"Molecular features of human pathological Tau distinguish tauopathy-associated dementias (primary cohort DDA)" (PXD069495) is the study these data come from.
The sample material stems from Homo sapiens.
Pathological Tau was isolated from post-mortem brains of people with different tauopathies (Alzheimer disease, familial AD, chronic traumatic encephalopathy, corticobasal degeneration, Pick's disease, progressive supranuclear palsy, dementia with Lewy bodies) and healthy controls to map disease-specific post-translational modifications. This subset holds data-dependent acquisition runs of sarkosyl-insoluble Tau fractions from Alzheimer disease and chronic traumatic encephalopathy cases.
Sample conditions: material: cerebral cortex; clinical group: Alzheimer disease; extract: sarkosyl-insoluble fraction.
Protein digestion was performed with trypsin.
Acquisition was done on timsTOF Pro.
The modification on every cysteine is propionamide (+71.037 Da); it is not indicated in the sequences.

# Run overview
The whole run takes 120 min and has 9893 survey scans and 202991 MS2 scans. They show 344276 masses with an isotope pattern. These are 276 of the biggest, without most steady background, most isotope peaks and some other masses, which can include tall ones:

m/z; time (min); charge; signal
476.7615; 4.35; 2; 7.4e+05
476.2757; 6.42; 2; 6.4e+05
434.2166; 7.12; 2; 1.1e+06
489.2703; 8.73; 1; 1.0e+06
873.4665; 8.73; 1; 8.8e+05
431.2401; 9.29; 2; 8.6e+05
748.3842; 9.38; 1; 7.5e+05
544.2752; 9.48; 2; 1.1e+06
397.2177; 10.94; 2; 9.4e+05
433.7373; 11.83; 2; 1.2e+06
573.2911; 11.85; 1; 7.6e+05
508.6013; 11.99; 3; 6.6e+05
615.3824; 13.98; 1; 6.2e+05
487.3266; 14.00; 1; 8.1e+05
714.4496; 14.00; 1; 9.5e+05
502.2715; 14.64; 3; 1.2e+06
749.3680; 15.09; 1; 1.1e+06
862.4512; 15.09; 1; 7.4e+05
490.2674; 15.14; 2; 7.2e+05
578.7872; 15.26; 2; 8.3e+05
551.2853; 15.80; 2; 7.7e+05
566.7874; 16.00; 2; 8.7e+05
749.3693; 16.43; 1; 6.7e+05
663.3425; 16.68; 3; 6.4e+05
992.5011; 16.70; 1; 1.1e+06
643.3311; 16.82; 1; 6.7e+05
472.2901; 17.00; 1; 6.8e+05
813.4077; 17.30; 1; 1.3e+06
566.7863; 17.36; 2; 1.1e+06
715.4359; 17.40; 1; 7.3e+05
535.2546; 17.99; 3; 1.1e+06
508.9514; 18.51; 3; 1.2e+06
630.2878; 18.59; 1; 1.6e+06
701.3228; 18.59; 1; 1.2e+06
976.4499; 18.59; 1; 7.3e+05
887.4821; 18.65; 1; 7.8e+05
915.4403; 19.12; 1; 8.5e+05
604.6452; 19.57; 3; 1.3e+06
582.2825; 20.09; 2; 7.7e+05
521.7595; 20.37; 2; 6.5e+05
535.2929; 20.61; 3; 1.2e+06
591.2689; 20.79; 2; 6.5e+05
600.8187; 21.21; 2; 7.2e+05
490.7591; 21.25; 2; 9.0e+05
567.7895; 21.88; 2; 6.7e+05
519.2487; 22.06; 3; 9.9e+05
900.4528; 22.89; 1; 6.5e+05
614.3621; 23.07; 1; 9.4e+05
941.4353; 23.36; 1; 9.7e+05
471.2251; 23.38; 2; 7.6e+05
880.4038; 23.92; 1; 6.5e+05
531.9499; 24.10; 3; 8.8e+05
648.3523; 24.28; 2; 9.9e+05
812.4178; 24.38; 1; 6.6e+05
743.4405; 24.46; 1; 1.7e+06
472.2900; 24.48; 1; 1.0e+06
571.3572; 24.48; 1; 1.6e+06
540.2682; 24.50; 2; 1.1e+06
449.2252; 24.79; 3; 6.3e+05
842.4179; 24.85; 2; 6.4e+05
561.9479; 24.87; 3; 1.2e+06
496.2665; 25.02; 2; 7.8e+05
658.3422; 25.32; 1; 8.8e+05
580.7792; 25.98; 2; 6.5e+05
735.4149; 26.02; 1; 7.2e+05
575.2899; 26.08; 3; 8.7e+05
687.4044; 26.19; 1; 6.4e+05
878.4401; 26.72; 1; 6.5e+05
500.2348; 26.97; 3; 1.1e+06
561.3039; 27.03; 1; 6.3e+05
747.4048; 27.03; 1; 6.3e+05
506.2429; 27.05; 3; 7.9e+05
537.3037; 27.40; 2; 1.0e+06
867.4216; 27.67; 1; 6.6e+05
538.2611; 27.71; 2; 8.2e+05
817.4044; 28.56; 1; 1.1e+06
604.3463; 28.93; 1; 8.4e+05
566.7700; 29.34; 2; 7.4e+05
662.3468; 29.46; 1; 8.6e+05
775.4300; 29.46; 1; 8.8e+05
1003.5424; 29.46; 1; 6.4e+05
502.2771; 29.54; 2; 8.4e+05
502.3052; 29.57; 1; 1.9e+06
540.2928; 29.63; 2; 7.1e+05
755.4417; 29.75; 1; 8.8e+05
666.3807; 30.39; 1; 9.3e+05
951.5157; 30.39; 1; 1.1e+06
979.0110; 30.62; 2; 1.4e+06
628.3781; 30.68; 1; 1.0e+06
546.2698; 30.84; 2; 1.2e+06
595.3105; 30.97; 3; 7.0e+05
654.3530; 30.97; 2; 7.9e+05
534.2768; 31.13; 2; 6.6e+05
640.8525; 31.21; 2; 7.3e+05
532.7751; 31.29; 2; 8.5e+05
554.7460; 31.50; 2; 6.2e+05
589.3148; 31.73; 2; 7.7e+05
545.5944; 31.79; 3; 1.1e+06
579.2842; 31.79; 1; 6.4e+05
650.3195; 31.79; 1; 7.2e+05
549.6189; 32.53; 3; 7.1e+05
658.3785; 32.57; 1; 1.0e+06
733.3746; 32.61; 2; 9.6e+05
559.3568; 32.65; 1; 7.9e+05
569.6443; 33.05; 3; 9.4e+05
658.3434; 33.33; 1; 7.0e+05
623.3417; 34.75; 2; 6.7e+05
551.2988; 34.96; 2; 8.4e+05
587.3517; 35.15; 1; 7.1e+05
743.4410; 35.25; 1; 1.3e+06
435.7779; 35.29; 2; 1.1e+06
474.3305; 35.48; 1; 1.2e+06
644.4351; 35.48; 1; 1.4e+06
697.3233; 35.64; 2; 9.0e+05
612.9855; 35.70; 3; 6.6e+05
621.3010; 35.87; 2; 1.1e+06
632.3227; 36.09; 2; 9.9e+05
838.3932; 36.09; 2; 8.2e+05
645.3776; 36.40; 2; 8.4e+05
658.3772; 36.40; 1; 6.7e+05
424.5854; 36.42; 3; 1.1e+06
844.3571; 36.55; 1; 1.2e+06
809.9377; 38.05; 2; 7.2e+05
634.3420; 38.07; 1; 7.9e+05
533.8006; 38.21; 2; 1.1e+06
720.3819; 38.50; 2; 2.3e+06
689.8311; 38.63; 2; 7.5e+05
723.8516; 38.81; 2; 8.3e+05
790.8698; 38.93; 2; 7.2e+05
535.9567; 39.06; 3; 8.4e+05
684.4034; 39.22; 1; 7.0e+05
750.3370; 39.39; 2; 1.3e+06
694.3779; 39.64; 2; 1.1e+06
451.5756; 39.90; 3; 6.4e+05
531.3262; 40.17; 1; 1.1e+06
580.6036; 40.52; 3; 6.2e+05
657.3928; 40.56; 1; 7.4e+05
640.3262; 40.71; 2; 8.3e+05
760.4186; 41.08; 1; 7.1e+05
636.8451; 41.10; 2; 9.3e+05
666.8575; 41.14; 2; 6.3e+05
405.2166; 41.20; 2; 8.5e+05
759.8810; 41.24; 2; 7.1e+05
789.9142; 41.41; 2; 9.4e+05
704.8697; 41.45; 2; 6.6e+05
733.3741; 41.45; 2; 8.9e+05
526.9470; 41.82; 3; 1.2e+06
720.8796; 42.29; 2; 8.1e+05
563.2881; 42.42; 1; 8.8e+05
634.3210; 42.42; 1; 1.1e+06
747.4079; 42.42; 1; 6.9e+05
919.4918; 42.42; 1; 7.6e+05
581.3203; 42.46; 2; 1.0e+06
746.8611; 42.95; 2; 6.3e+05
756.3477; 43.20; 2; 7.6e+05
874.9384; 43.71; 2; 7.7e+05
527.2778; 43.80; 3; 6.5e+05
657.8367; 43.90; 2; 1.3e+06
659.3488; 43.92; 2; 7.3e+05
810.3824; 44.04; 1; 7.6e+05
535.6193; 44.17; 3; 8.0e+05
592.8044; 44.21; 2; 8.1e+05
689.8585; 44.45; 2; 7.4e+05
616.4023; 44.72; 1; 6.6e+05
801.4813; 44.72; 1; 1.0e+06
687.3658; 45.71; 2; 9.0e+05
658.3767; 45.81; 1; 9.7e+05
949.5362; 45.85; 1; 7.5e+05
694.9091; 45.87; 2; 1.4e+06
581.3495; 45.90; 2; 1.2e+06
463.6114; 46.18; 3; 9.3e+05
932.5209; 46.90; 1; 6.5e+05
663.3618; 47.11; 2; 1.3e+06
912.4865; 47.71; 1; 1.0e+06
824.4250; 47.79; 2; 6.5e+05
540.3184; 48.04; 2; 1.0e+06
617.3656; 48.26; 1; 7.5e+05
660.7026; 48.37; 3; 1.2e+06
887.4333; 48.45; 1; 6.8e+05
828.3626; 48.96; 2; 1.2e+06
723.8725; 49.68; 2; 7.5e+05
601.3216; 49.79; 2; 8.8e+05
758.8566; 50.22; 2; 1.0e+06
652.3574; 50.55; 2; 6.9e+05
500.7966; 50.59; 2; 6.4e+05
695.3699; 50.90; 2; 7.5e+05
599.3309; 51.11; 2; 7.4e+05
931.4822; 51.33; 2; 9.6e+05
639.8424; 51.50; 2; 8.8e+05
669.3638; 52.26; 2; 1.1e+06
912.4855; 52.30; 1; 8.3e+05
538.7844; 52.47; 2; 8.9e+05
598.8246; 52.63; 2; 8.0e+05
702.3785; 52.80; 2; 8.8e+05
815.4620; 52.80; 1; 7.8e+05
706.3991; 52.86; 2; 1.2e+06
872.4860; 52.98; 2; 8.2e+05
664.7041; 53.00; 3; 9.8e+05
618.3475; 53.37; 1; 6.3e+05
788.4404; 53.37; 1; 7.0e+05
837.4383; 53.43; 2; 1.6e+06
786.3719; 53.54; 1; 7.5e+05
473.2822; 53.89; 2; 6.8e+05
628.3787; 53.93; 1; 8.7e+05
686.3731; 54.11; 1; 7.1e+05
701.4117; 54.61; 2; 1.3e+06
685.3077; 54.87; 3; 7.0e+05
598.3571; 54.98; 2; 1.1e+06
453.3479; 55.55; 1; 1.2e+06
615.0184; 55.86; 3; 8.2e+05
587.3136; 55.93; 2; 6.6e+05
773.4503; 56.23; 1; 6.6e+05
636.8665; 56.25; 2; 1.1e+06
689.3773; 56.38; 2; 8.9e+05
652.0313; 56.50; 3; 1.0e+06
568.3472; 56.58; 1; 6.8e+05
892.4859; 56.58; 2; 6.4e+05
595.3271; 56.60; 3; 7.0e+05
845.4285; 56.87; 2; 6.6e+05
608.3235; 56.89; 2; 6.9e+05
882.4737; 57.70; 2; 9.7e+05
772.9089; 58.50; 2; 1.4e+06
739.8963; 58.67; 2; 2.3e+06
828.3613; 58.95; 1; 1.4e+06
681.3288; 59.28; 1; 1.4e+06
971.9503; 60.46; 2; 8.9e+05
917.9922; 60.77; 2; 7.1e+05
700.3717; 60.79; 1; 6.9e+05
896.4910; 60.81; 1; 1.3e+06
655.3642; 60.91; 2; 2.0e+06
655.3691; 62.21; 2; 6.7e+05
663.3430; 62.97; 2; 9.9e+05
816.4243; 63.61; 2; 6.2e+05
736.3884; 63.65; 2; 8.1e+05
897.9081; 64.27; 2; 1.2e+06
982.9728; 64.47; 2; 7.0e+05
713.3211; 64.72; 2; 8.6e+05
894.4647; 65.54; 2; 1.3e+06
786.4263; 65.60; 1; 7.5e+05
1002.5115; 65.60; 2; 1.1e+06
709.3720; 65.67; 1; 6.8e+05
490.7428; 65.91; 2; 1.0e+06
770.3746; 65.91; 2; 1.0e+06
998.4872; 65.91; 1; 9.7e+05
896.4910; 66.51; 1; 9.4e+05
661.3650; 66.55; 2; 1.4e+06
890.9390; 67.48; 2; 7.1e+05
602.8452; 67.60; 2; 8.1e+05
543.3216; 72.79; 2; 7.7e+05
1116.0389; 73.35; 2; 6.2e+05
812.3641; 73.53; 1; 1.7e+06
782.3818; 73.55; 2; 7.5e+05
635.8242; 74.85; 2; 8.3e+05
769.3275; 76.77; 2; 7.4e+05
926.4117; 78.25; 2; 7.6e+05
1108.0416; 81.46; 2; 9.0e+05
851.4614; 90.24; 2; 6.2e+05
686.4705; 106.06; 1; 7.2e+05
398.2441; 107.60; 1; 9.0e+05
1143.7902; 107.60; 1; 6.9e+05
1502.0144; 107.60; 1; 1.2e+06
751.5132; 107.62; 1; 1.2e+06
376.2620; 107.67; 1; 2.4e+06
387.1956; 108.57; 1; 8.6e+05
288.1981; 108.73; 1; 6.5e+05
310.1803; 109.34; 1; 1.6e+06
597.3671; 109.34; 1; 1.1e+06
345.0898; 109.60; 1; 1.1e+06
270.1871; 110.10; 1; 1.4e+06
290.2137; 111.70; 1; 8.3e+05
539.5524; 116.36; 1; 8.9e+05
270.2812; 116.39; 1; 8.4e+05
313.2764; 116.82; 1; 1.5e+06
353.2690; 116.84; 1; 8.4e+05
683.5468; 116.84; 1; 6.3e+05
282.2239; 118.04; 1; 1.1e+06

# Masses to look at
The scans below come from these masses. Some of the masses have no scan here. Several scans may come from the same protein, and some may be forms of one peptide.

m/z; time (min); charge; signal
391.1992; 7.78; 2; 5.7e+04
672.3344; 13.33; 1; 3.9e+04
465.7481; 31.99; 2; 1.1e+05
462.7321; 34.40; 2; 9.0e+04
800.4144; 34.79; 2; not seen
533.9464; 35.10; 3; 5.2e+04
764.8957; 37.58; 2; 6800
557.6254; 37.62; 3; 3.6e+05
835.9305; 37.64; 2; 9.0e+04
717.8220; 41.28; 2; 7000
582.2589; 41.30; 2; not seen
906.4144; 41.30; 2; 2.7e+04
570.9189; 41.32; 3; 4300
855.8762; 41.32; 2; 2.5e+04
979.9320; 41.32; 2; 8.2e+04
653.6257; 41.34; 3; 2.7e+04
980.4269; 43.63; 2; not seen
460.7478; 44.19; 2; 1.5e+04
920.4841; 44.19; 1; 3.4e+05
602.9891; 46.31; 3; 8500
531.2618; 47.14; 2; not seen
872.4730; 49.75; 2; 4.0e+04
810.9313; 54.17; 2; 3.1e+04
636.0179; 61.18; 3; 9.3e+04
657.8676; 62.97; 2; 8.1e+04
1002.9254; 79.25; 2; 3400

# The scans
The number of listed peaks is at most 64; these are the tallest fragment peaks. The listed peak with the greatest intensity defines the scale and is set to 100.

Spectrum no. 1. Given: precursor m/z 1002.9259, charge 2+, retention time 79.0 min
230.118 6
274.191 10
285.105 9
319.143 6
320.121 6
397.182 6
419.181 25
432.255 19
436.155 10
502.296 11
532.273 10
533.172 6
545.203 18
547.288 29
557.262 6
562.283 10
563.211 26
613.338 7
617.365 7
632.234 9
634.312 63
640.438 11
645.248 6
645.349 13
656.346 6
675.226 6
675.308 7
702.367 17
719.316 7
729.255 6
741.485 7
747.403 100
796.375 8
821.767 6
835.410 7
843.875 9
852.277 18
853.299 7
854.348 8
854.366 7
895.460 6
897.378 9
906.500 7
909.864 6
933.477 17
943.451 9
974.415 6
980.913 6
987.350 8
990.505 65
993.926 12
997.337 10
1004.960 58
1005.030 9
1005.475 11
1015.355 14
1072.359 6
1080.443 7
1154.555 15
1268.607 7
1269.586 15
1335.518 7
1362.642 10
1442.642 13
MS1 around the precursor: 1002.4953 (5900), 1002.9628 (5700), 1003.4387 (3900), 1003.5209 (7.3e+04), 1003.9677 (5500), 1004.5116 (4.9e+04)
Ranking:
1. N[Deamidated]GFDQCDYGWLSDASVR 98%
Ions assigned: 274.191 y2, 320.121 b3, 432.255 y4, 533.172 int(DQCD), 545.203 b5-H2O, 547.288 y5, 563.211 b5, 634.312 y6, 747.403 y7, 852.277 b7, 933.477 y8, 987.350 a8, 990.505 y9, 993.926 prec-H2O++, 997.337 b8-H2O, 1015.355 b8, 1072.359 b9, 1268.607 y11, 1442.642 y12

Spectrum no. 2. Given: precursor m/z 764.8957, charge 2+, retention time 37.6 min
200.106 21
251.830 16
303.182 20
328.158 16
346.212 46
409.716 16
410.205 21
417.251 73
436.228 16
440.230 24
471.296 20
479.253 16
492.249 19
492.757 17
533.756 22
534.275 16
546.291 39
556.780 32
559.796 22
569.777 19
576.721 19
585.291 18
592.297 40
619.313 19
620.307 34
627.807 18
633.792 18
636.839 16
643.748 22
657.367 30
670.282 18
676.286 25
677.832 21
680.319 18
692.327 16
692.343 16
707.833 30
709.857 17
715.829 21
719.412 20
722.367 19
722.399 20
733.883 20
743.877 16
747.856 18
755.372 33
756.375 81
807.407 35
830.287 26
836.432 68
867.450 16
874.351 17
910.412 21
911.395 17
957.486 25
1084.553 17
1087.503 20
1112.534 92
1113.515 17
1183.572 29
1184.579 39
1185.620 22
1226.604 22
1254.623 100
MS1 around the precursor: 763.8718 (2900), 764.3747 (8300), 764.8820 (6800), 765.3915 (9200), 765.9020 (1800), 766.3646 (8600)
Ranking:
1. TSRYTLNFEAAQK 99%
Ions assigned: 200.106 int(AQ), 328.158 b3-NH3, 346.212 y3, 409.716 b7-H2O++, 410.205 b7-NH3++, 417.251 y4, 492.249 b8++, 546.291 y5, 556.780 b9++, 592.297 b10++, 627.807 b11++, 722.399 b6, 756.375 prec-NH3++, 807.407 y7, 836.432 b7, 1084.553 a9, 1112.534 b9, 1183.572 b10, 1184.579 y10, 1254.623 b11

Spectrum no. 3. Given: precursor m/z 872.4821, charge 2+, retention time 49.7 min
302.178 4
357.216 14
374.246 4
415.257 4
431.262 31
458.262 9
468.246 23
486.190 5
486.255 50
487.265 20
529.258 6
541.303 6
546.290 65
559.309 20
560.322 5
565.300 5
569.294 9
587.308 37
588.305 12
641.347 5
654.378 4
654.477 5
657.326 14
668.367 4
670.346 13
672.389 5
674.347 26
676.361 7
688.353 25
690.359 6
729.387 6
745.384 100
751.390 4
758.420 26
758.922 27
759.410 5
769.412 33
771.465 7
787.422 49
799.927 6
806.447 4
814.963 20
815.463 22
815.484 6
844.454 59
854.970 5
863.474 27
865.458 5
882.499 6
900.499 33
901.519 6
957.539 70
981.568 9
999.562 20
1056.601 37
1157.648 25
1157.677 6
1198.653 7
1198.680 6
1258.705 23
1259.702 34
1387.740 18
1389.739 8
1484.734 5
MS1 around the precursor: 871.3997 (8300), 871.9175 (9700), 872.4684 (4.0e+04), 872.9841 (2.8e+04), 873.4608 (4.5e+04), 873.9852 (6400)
Ranking:
1. DLKETTVLVAQN[Deamidated]GNIK 98%
Ions assigned: 357.216 b3, 374.246 y3, 415.257 int(TTVL), 431.262 y4, 458.262 a4, 468.246 b4-H2O, 486.255 b4, 529.258 y5-NH3, 546.290 y5, 559.309 a5, 569.294 b5-H2O, 587.308 b5, 657.326 y6-NH3, 670.346 b6-H2O, 674.347 y6, 688.353 b6, 745.384 y7, 758.420 y14++, 758.922 y14++ 13C, 769.412 b7-H2O, 787.422 b7, 806.447 y15-NH3++, 814.963 y15++, 815.463 y15++ 13C, 844.454 y8, 863.474 prec-H2O++, 882.499 b8-H2O, 900.499 b8, 957.539 y9, 981.568 b9-H2O, 999.562 b9, 1056.601 y10, 1157.648 y11, 1198.680 b11, 1258.705 y12, 1259.702 y12 13C, 1387.740 y13, 1484.734 b14

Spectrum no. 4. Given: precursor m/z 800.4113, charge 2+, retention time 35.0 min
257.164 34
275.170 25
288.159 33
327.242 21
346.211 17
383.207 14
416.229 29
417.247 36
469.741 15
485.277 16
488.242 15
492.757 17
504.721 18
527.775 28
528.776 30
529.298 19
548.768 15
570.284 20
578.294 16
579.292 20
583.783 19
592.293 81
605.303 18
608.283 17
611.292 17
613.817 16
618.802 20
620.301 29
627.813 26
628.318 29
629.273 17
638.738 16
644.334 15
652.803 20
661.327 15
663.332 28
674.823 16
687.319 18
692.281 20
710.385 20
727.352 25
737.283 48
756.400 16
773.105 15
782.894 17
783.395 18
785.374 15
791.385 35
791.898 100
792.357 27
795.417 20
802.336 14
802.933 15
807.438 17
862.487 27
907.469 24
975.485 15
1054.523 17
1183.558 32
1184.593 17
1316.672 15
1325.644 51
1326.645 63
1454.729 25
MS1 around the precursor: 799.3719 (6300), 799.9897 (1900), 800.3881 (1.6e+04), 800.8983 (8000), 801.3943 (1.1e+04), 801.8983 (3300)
Relative to scan 2, this peptide measures about 71.03 Da heavier. The peaks in common include that scan's y3, y4 and y10. Shifted by that mass, divided by the ion's charge: scan 2's b7 to 907.469 (b8 here), b8++ to 527.775 (b9++ here), b9 to 1183.558 (b10 here), b9++ to 592.293 (b10++ here), b10++ to 627.813 (b11++ here).
Ranking:
1. ATSRYTLNFEAAQK 99%
Ions assigned: 257.164 y2-H2O, 275.170 y2, 346.211 y3, 416.229 b4, 417.247 y4, 527.775 b9++, 579.292 b5, 583.783 b10-NH3++, 592.293 b10++, 618.802 b11-H2O++, 627.813 b11++, 628.318 b11++ 13C, 663.332 b12++, 727.352 b13++, 791.898 prec-NH3++, 907.469 b8, 1054.523 b9, 1183.558 b10, 1184.593 y10, 1325.644 b12, 1326.645 b12 13C

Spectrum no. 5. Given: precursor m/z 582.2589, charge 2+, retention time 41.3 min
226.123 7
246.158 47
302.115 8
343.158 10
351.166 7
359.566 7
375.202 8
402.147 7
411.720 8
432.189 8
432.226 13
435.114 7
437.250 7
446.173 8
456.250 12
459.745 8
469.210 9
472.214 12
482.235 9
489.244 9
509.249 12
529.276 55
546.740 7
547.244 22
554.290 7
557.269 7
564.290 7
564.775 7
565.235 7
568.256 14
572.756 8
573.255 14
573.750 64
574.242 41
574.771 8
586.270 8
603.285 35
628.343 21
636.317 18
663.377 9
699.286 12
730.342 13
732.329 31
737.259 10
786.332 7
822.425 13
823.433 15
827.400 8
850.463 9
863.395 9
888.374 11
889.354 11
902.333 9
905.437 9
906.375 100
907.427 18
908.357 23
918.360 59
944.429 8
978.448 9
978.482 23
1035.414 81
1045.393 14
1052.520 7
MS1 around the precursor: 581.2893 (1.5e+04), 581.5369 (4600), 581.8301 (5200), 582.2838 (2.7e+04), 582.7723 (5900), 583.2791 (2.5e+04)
Ranking:
1. KECENQDAR 99%
Ions assigned: 246.158 y2, 432.189 b3, 472.214 y4-NH3, 489.244 y4, 573.255 prec-H2O++, 573.750 prec-NH3++, 603.285 y5, 732.329 y6, 888.374 y7-H2O, 889.354 y7-NH3, 906.375 y7, 918.360 b7, 1035.414 y8

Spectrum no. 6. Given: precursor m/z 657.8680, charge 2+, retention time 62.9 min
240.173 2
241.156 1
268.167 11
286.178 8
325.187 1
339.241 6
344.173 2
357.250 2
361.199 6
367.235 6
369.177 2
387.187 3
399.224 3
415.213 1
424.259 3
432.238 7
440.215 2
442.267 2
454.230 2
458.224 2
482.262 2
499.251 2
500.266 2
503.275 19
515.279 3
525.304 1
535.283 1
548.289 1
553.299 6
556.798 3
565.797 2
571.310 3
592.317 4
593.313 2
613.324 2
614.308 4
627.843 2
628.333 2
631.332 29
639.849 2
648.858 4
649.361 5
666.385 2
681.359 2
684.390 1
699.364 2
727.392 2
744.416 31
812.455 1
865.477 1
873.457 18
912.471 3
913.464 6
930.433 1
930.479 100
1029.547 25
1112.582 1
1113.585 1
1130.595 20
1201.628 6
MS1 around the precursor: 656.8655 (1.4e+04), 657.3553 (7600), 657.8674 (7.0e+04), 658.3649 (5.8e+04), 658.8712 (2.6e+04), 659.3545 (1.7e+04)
Ranking:
1. LATVGELQAAWR 99%
Ions assigned: 268.167 b3-H2O, 286.178 b3, 344.173 y2-NH3, 361.199 y2, 367.235 b4-H2O, 387.187 int(TVGE), 399.224 int(VGEL), 415.213 y3-NH3, 424.259 b5-H2O, 432.238 y3, 442.267 b5, 503.275 y4, 515.279 y9++, 553.299 b6-H2O, 556.798 y10-H2O++, 565.797 y10++, 571.310 b6, 592.317 y11-H2O++, 614.308 y5-NH3, 631.332 y5, 648.858 prec-H2O++, 649.361 prec-H2O++ 13C, 666.385 b7-H2O, 684.390 b7, 727.392 y6-NH3, 744.416 y6, 812.455 b8, 865.477 b9-H2O, 873.457 y7, 912.471 y8-H2O, 913.464 y8-NH3, 930.479 y8, 1029.547 y9, 1112.582 y10-H2O, 1113.585 y10-NH3, 1130.595 y10, 1201.628 y11

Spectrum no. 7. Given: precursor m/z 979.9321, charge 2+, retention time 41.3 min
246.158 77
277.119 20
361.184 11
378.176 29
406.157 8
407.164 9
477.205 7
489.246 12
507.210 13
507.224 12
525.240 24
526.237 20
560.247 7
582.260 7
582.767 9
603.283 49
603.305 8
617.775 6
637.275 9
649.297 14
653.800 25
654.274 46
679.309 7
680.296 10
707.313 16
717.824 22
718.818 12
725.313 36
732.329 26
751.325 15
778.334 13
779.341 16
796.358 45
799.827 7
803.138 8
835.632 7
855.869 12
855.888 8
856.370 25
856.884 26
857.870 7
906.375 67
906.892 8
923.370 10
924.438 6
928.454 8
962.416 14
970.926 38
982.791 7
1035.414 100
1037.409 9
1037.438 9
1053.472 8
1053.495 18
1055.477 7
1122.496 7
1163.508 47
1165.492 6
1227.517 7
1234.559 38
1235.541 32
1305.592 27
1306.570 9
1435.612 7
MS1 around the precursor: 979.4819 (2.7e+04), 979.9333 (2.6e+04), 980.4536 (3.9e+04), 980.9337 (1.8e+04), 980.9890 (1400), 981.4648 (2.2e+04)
Against scan 5, this peptide measures about 795.35 Da heavier. Recurring here: scan 5's y2, y4, y5, y6, y7 and y8. Moved by the same mass: scan 5's b3 to 1227.517 (b10 here).
Ranking:
1. FTFEEAAKECENQDAR 99%
Ions assigned: 246.158 y2, 277.119 int(FE), 361.184 y3, 378.176 b3-H2O, 489.246 y4, 507.210 int(TFEE), 507.224 b4-H2O, 525.240 b4, 582.260 y9++, 582.767 y9++ 13C, 603.283 y5, 617.775 y10++, 654.274 b5, 707.313 b6-H2O, 717.824 y12++, 725.313 b6, 732.329 y6, 778.334 b7-H2O, 796.358 b7, 855.869 y14++, 906.375 y7, 924.438 b8, 970.926 prec-H2O++, 1035.414 y8, 1053.495 b9, 1163.508 y9, 1227.517 b10, 1234.559 y10, 1305.592 y11

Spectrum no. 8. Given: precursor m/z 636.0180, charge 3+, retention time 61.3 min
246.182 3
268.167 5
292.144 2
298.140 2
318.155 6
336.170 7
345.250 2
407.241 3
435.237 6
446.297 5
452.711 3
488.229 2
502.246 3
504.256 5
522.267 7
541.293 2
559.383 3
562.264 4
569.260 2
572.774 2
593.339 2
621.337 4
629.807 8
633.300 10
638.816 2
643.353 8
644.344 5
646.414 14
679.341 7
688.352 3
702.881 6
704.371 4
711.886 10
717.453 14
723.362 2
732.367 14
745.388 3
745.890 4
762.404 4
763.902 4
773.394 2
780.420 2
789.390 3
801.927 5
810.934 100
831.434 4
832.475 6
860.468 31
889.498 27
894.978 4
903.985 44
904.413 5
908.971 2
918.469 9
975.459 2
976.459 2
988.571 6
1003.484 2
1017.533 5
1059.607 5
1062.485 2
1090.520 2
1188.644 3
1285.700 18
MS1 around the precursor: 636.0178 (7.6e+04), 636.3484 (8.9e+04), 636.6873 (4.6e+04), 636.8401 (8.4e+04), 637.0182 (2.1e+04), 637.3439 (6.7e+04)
Ranking:
1. VSVPTHPEAVGDASLTVVK 99%
Ions assigned: 246.182 y2, 268.167 b3-H2O, 298.140 int(PEA), 318.155 int(PTH-H2O), 336.170 int(PTH), 345.250 y3, 435.237 int(VPTH), 446.297 y4, 559.383 y5, 562.264 int(PTHPE), 569.260 int(PEAVGD), 593.339 a6, 621.337 b6, 633.300 int(PTHPEA), 643.353 y13++, 646.414 y6, 702.881 y14-H2O++, 711.886 y14++, 717.453 y7, 762.404 y15++, 801.927 y16-H2O++, 810.934 y16++, 832.475 y8, 860.468 y17++, 889.498 y9, 894.978 y18-H2O++, 903.985 y18++, 918.469 b9, 988.571 y10, 1017.533 b10, 1059.607 y11, 1188.644 y12, 1285.700 y13

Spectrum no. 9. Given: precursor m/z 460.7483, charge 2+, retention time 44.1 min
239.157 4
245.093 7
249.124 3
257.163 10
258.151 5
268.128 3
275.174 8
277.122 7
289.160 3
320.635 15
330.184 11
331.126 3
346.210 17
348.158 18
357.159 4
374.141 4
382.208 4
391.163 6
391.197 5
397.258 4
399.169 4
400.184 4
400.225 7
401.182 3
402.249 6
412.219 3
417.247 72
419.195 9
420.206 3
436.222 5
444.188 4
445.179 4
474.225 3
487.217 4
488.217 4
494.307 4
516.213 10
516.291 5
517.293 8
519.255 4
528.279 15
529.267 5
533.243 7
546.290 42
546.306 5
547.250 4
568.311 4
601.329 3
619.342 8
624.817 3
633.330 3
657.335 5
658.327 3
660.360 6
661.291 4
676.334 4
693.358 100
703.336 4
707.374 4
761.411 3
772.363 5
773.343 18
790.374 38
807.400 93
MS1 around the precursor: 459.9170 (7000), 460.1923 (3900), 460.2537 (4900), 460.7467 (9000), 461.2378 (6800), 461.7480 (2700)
Compared with scan 2, the neutral mass is about 608.29 Da lighter. Recurring here: scan 2's y3, y4, y5 and y7.
Ranking:
1. LNFEAAQK 99%
Ions assigned: 257.163 y2-H2O, 275.174 y2, 346.210 y3, 348.158 int(FEA), 391.163 int(NFE), 400.184 int(EAAQ), 400.225 y4-NH3, 417.247 y4, 419.195 int(FEAA), 487.217 b4-NH3, 528.279 y5-H2O, 529.267 y5-NH3, 546.290 y5, 676.334 y6-NH3, 693.358 y6, 790.374 y7-NH3, 807.400 y7

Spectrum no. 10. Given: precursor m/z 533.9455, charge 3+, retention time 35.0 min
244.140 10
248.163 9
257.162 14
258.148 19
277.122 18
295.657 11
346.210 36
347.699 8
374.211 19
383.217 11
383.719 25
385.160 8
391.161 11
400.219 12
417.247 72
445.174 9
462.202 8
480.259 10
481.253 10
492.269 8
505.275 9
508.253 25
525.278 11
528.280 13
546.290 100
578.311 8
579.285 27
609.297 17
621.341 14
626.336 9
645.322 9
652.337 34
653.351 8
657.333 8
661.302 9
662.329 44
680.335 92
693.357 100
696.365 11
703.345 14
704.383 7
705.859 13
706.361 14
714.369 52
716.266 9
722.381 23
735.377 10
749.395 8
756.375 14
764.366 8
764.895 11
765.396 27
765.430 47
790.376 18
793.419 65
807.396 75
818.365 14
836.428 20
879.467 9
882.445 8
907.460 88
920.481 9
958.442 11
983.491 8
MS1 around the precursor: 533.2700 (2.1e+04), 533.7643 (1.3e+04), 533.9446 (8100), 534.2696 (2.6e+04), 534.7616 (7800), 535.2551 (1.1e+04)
Same neutral mass as scan 4, at another charge and at about the same time. Shared peaks include that scan's b5, b8, y3 and y4.
Ranking:
1. ATSRYTLNFEAAQK 99%
Ions assigned: 244.140 int(SR), 257.162 y2-H2O, 258.148 y2-NH3, 346.210 y3, 391.161 int(NFE), 400.219 y4-NH3, 417.247 y4, 462.202 int(NFEA), 508.253 int(TSRY), 528.280 y5-H2O, 546.290 y5, 579.285 b5, 652.337 a6, 662.329 b6-H2O, 680.335 b6, 693.357 y6, 705.859 y12-NH3++, 706.361 y12-NH3++ 13C, 714.369 y12++, 756.375 y13-NH3++, 764.895 y13++, 765.430 a7, 790.376 y7-NH3, 793.419 b7, 807.396 y7, 879.467 a8, 907.460 b8, 920.481 y8

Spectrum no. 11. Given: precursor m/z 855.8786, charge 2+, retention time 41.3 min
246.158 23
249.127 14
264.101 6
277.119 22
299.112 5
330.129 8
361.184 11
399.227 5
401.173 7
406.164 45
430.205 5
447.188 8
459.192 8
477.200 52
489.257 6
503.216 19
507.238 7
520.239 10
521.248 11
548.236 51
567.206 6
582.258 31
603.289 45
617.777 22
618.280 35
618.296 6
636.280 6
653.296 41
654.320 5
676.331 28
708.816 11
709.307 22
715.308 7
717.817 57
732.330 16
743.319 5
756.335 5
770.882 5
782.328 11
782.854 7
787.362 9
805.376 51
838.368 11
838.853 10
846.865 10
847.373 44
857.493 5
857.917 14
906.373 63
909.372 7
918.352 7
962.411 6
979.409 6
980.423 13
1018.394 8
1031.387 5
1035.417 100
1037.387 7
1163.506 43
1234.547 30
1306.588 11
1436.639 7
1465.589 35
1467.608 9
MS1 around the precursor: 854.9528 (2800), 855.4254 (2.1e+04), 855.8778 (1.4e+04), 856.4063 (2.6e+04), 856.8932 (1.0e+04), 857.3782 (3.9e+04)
Against scan 7, the neutral mass is about 248.11 Da lighter. The two peak together, so the shorter may have broken off the longer in the ion source. The peaks in common include that scan's y6, y7, y8, y9, y9++, y10, y10++ and y12++. Moved by the same mass: scan 7's b5 to 406.164 (b3 here), b6 to 477.200 (b4 here), b8 to 676.331 (b6 here), b9 to 805.376 (b7 here), b10 to 979.409 (b8 here).
Ranking:
1. FEEAAKECENQDAR 99%
Ions assigned: 246.158 y2, 249.127 a2, 277.119 b2, 330.129 int(EEA), 361.184 y3, 406.164 b3, 459.192 b4-H2O, 477.200 b4, 520.239 a5, 548.236 b5, 582.258 y9++, 603.289 y5, 617.777 y10++, 653.296 y11++, 676.331 b6, 708.816 y12-H2O++, 709.307 y12-NH3++, 715.308 y6-NH3, 717.817 y12++, 732.330 y6, 787.362 b7-H2O, 805.376 b7, 846.865 prec-H2O++, 906.373 y7, 979.409 b8, 1018.394 y8-NH3, 1035.417 y8, 1163.506 y9, 1234.547 y10, 1465.589 b12

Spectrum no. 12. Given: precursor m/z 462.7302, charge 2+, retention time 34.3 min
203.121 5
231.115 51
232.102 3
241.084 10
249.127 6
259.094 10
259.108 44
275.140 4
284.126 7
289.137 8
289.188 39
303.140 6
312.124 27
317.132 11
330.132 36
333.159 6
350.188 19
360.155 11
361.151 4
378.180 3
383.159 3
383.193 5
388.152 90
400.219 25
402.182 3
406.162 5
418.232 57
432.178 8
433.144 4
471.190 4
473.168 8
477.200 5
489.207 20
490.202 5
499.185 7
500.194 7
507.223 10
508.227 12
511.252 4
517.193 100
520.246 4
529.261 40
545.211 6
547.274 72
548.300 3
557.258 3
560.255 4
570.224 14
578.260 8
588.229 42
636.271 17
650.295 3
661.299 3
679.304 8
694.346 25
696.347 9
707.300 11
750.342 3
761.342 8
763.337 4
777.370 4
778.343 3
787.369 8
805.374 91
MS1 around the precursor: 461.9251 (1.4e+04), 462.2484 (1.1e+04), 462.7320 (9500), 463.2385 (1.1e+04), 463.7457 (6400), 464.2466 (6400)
Ranking:
1. FT[Dehydrated]FEEAAK 85%
Ions assigned: 203.121 a2, 231.115 b2, 289.188 y3, 330.132 int(EEA), 350.188 a3, 360.155 int(T[Dehydrated]FE), 378.180 b3, 388.152 int(FEE-H2O), 400.219 y4-H2O, 406.162 int(FEE), 418.232 y4, 477.200 int(FEEA), 489.207 b4-H2O, 507.223 b4, 529.261 y5-H2O, 547.274 y5, 636.271 b5, 694.346 y6, 707.300 b6, 777.370 y7, 778.343 b7

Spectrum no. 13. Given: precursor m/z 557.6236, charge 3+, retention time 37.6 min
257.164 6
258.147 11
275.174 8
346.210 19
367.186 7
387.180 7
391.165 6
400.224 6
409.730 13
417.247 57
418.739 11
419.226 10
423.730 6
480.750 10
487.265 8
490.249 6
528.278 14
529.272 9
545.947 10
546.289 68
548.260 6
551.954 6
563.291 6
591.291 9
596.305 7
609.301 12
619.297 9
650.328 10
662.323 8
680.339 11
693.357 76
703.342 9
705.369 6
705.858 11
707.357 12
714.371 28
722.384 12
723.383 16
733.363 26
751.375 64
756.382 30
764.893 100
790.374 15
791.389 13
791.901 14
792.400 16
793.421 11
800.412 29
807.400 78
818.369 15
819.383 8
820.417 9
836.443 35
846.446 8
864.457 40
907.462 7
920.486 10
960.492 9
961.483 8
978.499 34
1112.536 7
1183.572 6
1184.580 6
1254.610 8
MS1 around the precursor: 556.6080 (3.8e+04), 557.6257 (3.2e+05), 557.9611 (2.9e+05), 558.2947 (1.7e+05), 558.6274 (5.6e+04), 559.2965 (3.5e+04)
Compared with scan 10, this peptide measures about 71.03 Da heavier. The peaks in common include that scan's y3, y4, y5, y6, y7, y8, y12++ and y13++. Moved by the same mass: that scan's b5 to 650.328 (b6 here), b6 to 751.375 (b7 here), b7 to 864.457 (b8 here), b8 to 978.499 (b9 here).
Ranking:
1. AATSRYTLNFEAAQK 99%
Ions assigned: 257.164 y2-H2O, 258.147 y2-NH3, 275.174 y2, 346.210 y3, 367.186 b7-H2O++, 391.165 int(NFE), 400.224 y4-NH3, 417.247 y4, 423.730 b8-H2O++, 480.750 b9-H2O++, 487.265 b5, 528.278 y5-H2O, 546.289 y5, 551.954 prec-NH3+++, 563.291 b10++, 619.297 b11-NH3++, 650.328 b6, 693.357 y6, 705.369 y12-H2O++, 705.858 y12-NH3++, 714.371 y12++, 723.383 a7, 733.363 b7-H2O, 751.375 b7, 756.382 y13-NH3++, 764.893 y13++, 790.374 y7-NH3, 791.901 y14-NH3++, 792.400 y14-NH3++ 13C, 800.412 y14++, 807.400 y7, 846.446 b8-H2O, 864.457 b8, 920.486 y8, 960.492 b9-H2O, 961.483 b9-NH3, 978.499 b9, 1254.610 b11

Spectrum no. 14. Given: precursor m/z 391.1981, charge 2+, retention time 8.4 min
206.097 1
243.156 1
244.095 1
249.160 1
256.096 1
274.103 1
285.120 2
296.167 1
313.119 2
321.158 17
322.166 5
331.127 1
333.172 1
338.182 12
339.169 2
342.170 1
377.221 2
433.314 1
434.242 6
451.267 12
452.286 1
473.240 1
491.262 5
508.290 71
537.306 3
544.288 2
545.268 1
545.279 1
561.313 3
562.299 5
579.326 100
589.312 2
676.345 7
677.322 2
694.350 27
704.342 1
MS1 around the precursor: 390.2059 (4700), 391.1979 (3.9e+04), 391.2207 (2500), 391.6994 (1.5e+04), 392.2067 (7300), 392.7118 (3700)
Ranking:
1. SDAGLYR 99%
Ions assigned: 244.095 int(DAG), 256.096 b3-H2O, 274.103 b3, 313.119 b4-H2O, 321.158 y2-NH3, 331.127 b4, 338.182 y2, 339.169 y6-NH3++, 434.242 y3-NH3, 451.267 y3, 491.262 y4-NH3, 508.290 y4, 562.299 y5-NH3, 579.326 y5, 676.345 y6-H2O, 677.322 y6-NH3, 694.350 y6

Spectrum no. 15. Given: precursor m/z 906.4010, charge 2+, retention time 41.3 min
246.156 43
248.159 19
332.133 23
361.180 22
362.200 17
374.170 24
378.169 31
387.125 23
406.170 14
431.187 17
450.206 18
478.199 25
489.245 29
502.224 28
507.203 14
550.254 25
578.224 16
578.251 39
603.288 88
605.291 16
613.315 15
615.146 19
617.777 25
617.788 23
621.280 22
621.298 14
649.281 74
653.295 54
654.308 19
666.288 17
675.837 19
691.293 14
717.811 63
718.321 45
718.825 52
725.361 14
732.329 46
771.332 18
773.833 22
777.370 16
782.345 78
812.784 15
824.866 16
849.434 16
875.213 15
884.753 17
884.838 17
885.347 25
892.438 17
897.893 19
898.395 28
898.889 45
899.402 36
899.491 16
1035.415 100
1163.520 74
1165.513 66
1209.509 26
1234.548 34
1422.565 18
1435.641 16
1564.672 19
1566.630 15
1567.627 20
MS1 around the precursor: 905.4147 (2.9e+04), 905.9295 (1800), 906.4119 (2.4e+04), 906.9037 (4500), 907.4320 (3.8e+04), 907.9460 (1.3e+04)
Against scan 11, the neutral mass is about 101.04 Da heavier. The two peak together, so the shorter may have broken off the longer in the ion source. Shared peaks include that scan's y5, y6, y8, y9, y10, y10++, y11++ and y12++. Moved by the same mass: scan 11's b2 to 378.169 (b3 here), b3 to 507.203 (b4 here), b4 to 578.251 (b5 here), b5 to 649.281 (b6 here), b6 to 777.370 (b7 here).
Ranking:
1. TFEEAAKECENQDAR 99%
Ions assigned: 246.156 y2, 361.180 y3, 378.169 b3, 489.245 y4, 507.203 b4, 550.254 a5, 578.251 b5, 603.288 y5, 617.777 y10++, 649.281 b6, 653.295 y11++, 717.811 y12++, 732.329 y6, 773.833 y13-NH3++, 777.370 b7, 782.345 y13++, 897.893 prec-NH3++, 898.395 prec-NH3++ 13C, 898.889 prec-NH3++ 13C2, 1035.415 y8, 1163.520 y9, 1209.509 b10, 1234.548 y10, 1566.630 b13, 1567.627 b13 13C

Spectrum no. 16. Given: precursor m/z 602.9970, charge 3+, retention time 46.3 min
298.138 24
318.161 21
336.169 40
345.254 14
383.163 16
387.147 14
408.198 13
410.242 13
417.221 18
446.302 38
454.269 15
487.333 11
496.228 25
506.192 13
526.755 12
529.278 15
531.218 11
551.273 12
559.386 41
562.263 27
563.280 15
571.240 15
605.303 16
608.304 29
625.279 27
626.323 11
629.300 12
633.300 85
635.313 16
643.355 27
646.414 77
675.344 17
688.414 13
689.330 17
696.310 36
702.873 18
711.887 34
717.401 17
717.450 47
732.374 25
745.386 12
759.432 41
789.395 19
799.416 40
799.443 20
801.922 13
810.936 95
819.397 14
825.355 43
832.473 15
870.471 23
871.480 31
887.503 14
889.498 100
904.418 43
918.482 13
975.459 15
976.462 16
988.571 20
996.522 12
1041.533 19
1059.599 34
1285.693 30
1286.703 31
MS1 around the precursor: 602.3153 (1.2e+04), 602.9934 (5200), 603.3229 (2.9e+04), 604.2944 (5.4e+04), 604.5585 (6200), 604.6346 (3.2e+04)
Relative to scan 8, the neutral mass is about 99.06 Da lighter. The peaks in common include scan 8's y8, y9, y10, y11, y13, y13++, y14++ and y16++. Shifted by that mass: that scan's b9 to 819.397 (b8 here), b10 to 918.482 (b9 here).
Ranking:
1. SVPTHPEAVGDASLTVVK 99%
Ions assigned: 298.138 int(PEA), 336.169 int(PTH), 345.254 y3, 446.302 y4, 559.386 y5, 562.263 int(PTHPE), 633.300 int(PTHPEA), 643.355 y13++, 646.414 y6, 702.873 y14-H2O++, 711.887 y14++, 717.450 y7, 801.922 y16-H2O++, 810.936 y16++, 819.397 b8, 832.473 y8, 871.480 y9-H2O, 889.498 y9, 918.482 b9, 988.571 y10, 1059.599 y11, 1285.693 y13, 1286.703 y13 13C

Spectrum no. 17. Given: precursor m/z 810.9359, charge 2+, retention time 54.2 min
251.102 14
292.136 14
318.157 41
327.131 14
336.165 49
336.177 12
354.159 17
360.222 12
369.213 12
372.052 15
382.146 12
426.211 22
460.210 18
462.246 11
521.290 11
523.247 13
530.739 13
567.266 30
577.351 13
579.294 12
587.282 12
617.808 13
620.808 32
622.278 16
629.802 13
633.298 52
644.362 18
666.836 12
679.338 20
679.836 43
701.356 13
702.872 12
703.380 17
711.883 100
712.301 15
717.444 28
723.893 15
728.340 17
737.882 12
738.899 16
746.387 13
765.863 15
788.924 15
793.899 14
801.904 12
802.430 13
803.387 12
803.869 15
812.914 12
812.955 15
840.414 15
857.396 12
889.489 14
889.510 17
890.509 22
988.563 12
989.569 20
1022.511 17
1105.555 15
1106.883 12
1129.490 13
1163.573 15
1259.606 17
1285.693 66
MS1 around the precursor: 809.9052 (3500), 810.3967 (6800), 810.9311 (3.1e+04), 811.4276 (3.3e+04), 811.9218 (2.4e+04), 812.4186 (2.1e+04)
Against scan 16, this peptide measures about 186.11 Da lighter. Shared peaks include that scan's y7, y9, y10, y13 and y14++. Shifted by that mass: that scan's b8 to 633.298 (b6 here).
Ranking:
1. PTHPEAVGDASLTVVK 90%
Ions assigned: 318.157 b3-H2O, 336.165 b3, 629.802 b13-H2O++, 633.298 b6, 679.338 b14-H2O++, 702.872 y14-H2O++, 711.883 y14++, 717.444 y7, 737.882 b15++, 802.430 prec-NH3++, 889.489 y9, 988.563 y10, 1285.693 y13

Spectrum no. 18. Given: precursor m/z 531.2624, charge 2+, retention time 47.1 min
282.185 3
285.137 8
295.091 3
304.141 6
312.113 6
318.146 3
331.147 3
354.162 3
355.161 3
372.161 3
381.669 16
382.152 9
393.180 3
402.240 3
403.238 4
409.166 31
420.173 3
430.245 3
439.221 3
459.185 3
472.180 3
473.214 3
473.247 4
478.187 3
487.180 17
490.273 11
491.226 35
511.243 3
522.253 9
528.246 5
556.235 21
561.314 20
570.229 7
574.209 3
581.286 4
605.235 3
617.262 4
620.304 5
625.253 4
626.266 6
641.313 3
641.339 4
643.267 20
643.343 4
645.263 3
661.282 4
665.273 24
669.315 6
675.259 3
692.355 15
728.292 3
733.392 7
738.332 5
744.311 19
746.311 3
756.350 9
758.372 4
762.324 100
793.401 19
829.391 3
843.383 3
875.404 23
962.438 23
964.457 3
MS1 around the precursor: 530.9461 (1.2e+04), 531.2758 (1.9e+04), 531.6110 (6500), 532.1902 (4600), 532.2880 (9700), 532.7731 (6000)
Ranking:
1. VSLPCHFST 99%
Ions assigned: 282.185 b3-H2O, 285.137 int(HF), 312.113 int(CH), 354.162 y3, 381.669 y6++, 409.166 int(PCH), 473.214 y4-H2O, 491.226 y4, 522.253 prec-H2O++, 556.235 int(PCHF), 643.267 int(PCHFS), 665.273 y5, 744.311 y6-H2O, 762.324 y6, 875.404 y7, 962.438 y8

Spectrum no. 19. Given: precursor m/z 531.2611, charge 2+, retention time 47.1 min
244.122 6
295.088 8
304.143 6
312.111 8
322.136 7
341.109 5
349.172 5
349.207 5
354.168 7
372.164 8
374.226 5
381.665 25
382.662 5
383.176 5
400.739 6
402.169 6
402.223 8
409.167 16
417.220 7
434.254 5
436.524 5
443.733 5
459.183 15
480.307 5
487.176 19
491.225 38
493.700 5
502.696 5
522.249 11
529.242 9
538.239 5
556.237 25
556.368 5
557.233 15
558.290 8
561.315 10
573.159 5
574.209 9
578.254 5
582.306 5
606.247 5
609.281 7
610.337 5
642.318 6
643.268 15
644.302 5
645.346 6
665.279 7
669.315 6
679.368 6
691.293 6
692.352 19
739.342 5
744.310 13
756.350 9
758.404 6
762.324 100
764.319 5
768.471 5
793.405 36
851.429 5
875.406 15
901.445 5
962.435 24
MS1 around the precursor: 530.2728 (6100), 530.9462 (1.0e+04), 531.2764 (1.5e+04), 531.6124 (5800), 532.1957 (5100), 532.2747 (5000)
The same precursor as scan 18 and at about the same time. Shared peaks include scan 18's y3, y4, y5, y6, y6++, y7 and y8.
Ranking:
1. VSLPCHFST 99%
Ions assigned: 354.168 y3, 372.164 int(HFS), 381.665 y6++, 409.167 int(PCH), 459.183 int(CHF), 491.225 y4, 522.249 prec-H2O++, 556.237 int(PCHF), 643.268 int(PCHFS), 665.279 y5, 744.310 y6-H2O, 762.324 y6, 875.406 y7, 962.435 y8

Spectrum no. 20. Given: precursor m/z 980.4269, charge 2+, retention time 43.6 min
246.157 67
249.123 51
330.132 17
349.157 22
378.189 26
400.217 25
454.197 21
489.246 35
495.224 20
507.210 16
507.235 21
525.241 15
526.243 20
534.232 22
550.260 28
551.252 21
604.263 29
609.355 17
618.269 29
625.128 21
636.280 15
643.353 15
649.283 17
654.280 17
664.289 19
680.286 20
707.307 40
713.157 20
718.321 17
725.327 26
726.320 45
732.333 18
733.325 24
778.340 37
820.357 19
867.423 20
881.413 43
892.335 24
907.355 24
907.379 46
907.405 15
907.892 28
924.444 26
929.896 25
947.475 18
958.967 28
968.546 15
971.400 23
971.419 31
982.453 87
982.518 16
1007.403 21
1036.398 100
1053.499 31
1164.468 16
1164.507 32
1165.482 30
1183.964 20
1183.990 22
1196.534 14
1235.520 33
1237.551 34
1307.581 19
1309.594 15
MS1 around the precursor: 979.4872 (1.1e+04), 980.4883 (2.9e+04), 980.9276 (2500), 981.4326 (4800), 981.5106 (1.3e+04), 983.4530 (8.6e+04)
Against scan 7, the neutral mass is about 0.99 Da heavier. Shared peaks include scan 7's b4, b5, b6, b8, b9, y2 and y4. Shifted by that mass: that scan's y5 to 604.263, y6 to 733.325, y7 to 907.355, y8 to 1036.398, y9 to 1164.507.
Ranking:
1. FTFEEAAKECEN[Deamidated]QDAR 95%
Ions assigned: 246.157 y2, 249.123 b2, 330.132 int(EEA), 489.246 y4, 507.210 int(TFEE), 525.241 b4, 604.263 y5, 618.269 y10++, 654.280 b5, 707.307 b6-H2O, 718.321 y12++, 725.327 b6, 733.325 y6, 778.340 b7-H2O, 907.355 y7, 907.405 b8-NH3, 924.444 b8, 971.419 prec-H2O++, 1036.398 y8, 1053.499 b9, 1164.507 y9, 1235.520 y10

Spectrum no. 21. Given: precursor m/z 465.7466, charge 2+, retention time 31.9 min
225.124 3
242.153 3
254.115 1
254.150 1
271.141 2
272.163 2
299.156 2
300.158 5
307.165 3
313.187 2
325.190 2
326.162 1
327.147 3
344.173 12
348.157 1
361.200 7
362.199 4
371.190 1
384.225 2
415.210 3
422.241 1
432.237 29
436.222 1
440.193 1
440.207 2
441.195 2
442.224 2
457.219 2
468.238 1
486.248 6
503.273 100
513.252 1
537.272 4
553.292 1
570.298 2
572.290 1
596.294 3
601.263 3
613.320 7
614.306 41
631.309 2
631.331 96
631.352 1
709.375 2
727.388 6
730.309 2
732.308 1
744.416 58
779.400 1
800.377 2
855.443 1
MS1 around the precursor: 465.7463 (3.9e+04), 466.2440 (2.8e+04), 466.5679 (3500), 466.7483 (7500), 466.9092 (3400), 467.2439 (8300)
Against scan 6, this peptide measures about 384.24 Da lighter. Recurring here: scan 6's y2, y3, y4, y5 and y6.
Ranking:
1. GELQAAWR 99%
Ions assigned: 242.153 int(LQ), 271.141 int(QAA), 272.163 a3, 300.158 b3, 313.187 int(LQA), 344.173 y2-NH3, 361.200 y2, 371.190 int(ELQ), 384.225 int(LQAA), 415.210 y3-NH3, 432.237 y3, 457.219 int(QAAW), 486.248 y4-NH3, 503.273 y4, 614.306 y5-NH3, 631.331 y5, 727.388 y6-NH3, 744.416 y6, 855.443 y7-H2O

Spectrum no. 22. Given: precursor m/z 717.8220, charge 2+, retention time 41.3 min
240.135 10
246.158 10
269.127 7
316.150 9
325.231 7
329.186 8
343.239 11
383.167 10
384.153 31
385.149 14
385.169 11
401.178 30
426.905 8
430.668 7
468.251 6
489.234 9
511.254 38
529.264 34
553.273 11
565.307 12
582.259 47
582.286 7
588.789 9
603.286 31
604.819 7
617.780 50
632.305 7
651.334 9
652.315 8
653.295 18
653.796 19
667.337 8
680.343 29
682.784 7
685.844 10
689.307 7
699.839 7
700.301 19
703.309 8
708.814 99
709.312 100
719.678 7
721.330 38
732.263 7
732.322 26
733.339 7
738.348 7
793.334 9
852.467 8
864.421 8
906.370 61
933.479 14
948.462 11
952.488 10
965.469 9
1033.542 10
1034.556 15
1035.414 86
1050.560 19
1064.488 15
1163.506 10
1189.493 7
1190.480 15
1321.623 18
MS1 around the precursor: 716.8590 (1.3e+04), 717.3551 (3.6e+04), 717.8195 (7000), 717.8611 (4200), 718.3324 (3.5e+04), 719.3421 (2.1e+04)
Compared with scan 5, this peptide measures about 271.13 Da heavier. Recurring here: scan 5's y2, y4, y5, y6, y7 and y8. Shifted by that mass: that scan's b3 to 703.309 (b6 here), b7 to 1189.493 (b10 here).
Ranking:
1. EAAKECENQDAR 99%
Ions assigned: 246.158 y2, 489.234 y4, 511.254 b5-H2O, 529.264 b5, 582.259 y9++, 603.286 y5, 617.780 y10++, 653.295 y11++, 653.796 y11++ 13C, 703.309 b6, 708.814 prec-H2O++, 709.312 prec-NH3++, 732.322 y6, 906.370 y7, 1035.414 y8, 1163.506 y9, 1189.493 b10

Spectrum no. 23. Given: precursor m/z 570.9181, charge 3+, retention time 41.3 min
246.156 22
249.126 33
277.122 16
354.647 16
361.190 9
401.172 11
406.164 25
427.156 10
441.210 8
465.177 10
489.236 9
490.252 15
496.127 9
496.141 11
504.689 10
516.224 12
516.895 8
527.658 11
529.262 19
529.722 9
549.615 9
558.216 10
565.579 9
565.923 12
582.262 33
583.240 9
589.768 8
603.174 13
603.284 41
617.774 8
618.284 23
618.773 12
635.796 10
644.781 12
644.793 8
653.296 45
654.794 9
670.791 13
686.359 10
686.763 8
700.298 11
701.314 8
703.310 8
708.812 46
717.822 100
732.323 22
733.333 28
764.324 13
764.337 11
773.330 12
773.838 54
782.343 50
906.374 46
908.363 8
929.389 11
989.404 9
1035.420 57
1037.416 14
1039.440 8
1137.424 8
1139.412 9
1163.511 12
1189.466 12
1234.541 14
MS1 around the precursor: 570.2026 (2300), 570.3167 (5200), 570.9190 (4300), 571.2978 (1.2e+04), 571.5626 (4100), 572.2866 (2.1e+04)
Same neutral mass as scan 11, in a different charge state and at about the same time. Recurring here: that scan's y7, y8, y9, y9++, y10, y10++, y11++ and y12++.
Ranking:
1. FEEAAKECENQDAR 99%
Ions assigned: 246.156 y2, 249.126 a2, 277.122 b2, 361.190 y3, 406.164 b3, 489.236 y4, 582.262 y9++, 603.284 y5, 617.774 y10++, 644.781 y11-NH3++, 653.296 y11++, 708.812 y12-H2O++, 717.822 y12++, 732.323 y6, 773.330 y13-H2O++, 773.838 y13-NH3++, 782.343 y13++, 906.374 y7, 1035.420 y8, 1163.511 y9, 1234.541 y10

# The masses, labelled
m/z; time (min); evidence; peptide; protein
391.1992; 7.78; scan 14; SDAGLYR; VCAN (or a close relative)
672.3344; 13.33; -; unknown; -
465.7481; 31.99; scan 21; GELQAAWR; VCAN
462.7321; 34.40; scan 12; FT[Dehydrated]FEEAAK; VCAN
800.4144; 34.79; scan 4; ATSRYTLNFEAAQK; VCAN
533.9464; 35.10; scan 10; ATSRYTLNFEAAQK; VCAN
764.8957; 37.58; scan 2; TSRYTLNFEAAQK; VCAN
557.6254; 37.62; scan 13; AATSRYTLNFEAAQK; VCAN
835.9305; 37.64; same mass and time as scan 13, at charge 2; AATSRYTLNFEAAQK; VCAN
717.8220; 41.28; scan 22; EAAKECENQDAR; VCAN
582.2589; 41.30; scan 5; KECENQDAR; VCAN
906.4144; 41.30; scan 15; TFEEAAKECENQDAR; VCAN
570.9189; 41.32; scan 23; FEEAAKECENQDAR; VCAN
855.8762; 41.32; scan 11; FEEAAKECENQDAR; VCAN
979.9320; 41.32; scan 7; FTFEEAAKECENQDAR; VCAN
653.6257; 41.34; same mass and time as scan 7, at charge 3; FTFEEAAKECENQDAR; VCAN
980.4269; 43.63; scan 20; FTFEEAAKECEN[Deamidated]QDAR; VCAN
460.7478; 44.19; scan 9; LNFEAAQK; VCAN
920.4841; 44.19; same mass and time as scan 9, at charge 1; LNFEAAQK; VCAN
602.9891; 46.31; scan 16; SVPTHPEAVGDASLTVVK; VCAN
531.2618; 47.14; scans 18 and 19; VSLPCHFST; VCAN
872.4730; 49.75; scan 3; DLKETTVLVAQN[Deamidated]GNIK; VCAN
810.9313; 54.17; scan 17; PTHPEAVGDASLTVVK; VCAN
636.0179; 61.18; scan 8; VSVPTHPEAVGDASLTVVK; VCAN
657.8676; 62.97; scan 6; LATVGELQAAWR; VCAN
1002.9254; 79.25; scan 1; N[Deamidated]GFDQCDYGWLSDASVR; VCAN

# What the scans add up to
- Scans 1, 2, 3, 4, 5, 6, 7, 8, 9, 10, 11, 12, 13, 14, 15, 16, 17, 18, 19, 20, 21, 22 and 23: 19 peptides of Versican core protein (VCAN, P13611). These scans cover residues 40-48, 77-92, 101-119, 123-129, 156-170 and 261-305 of its 3396 residues. 1 of the peptides could also come from a close relative.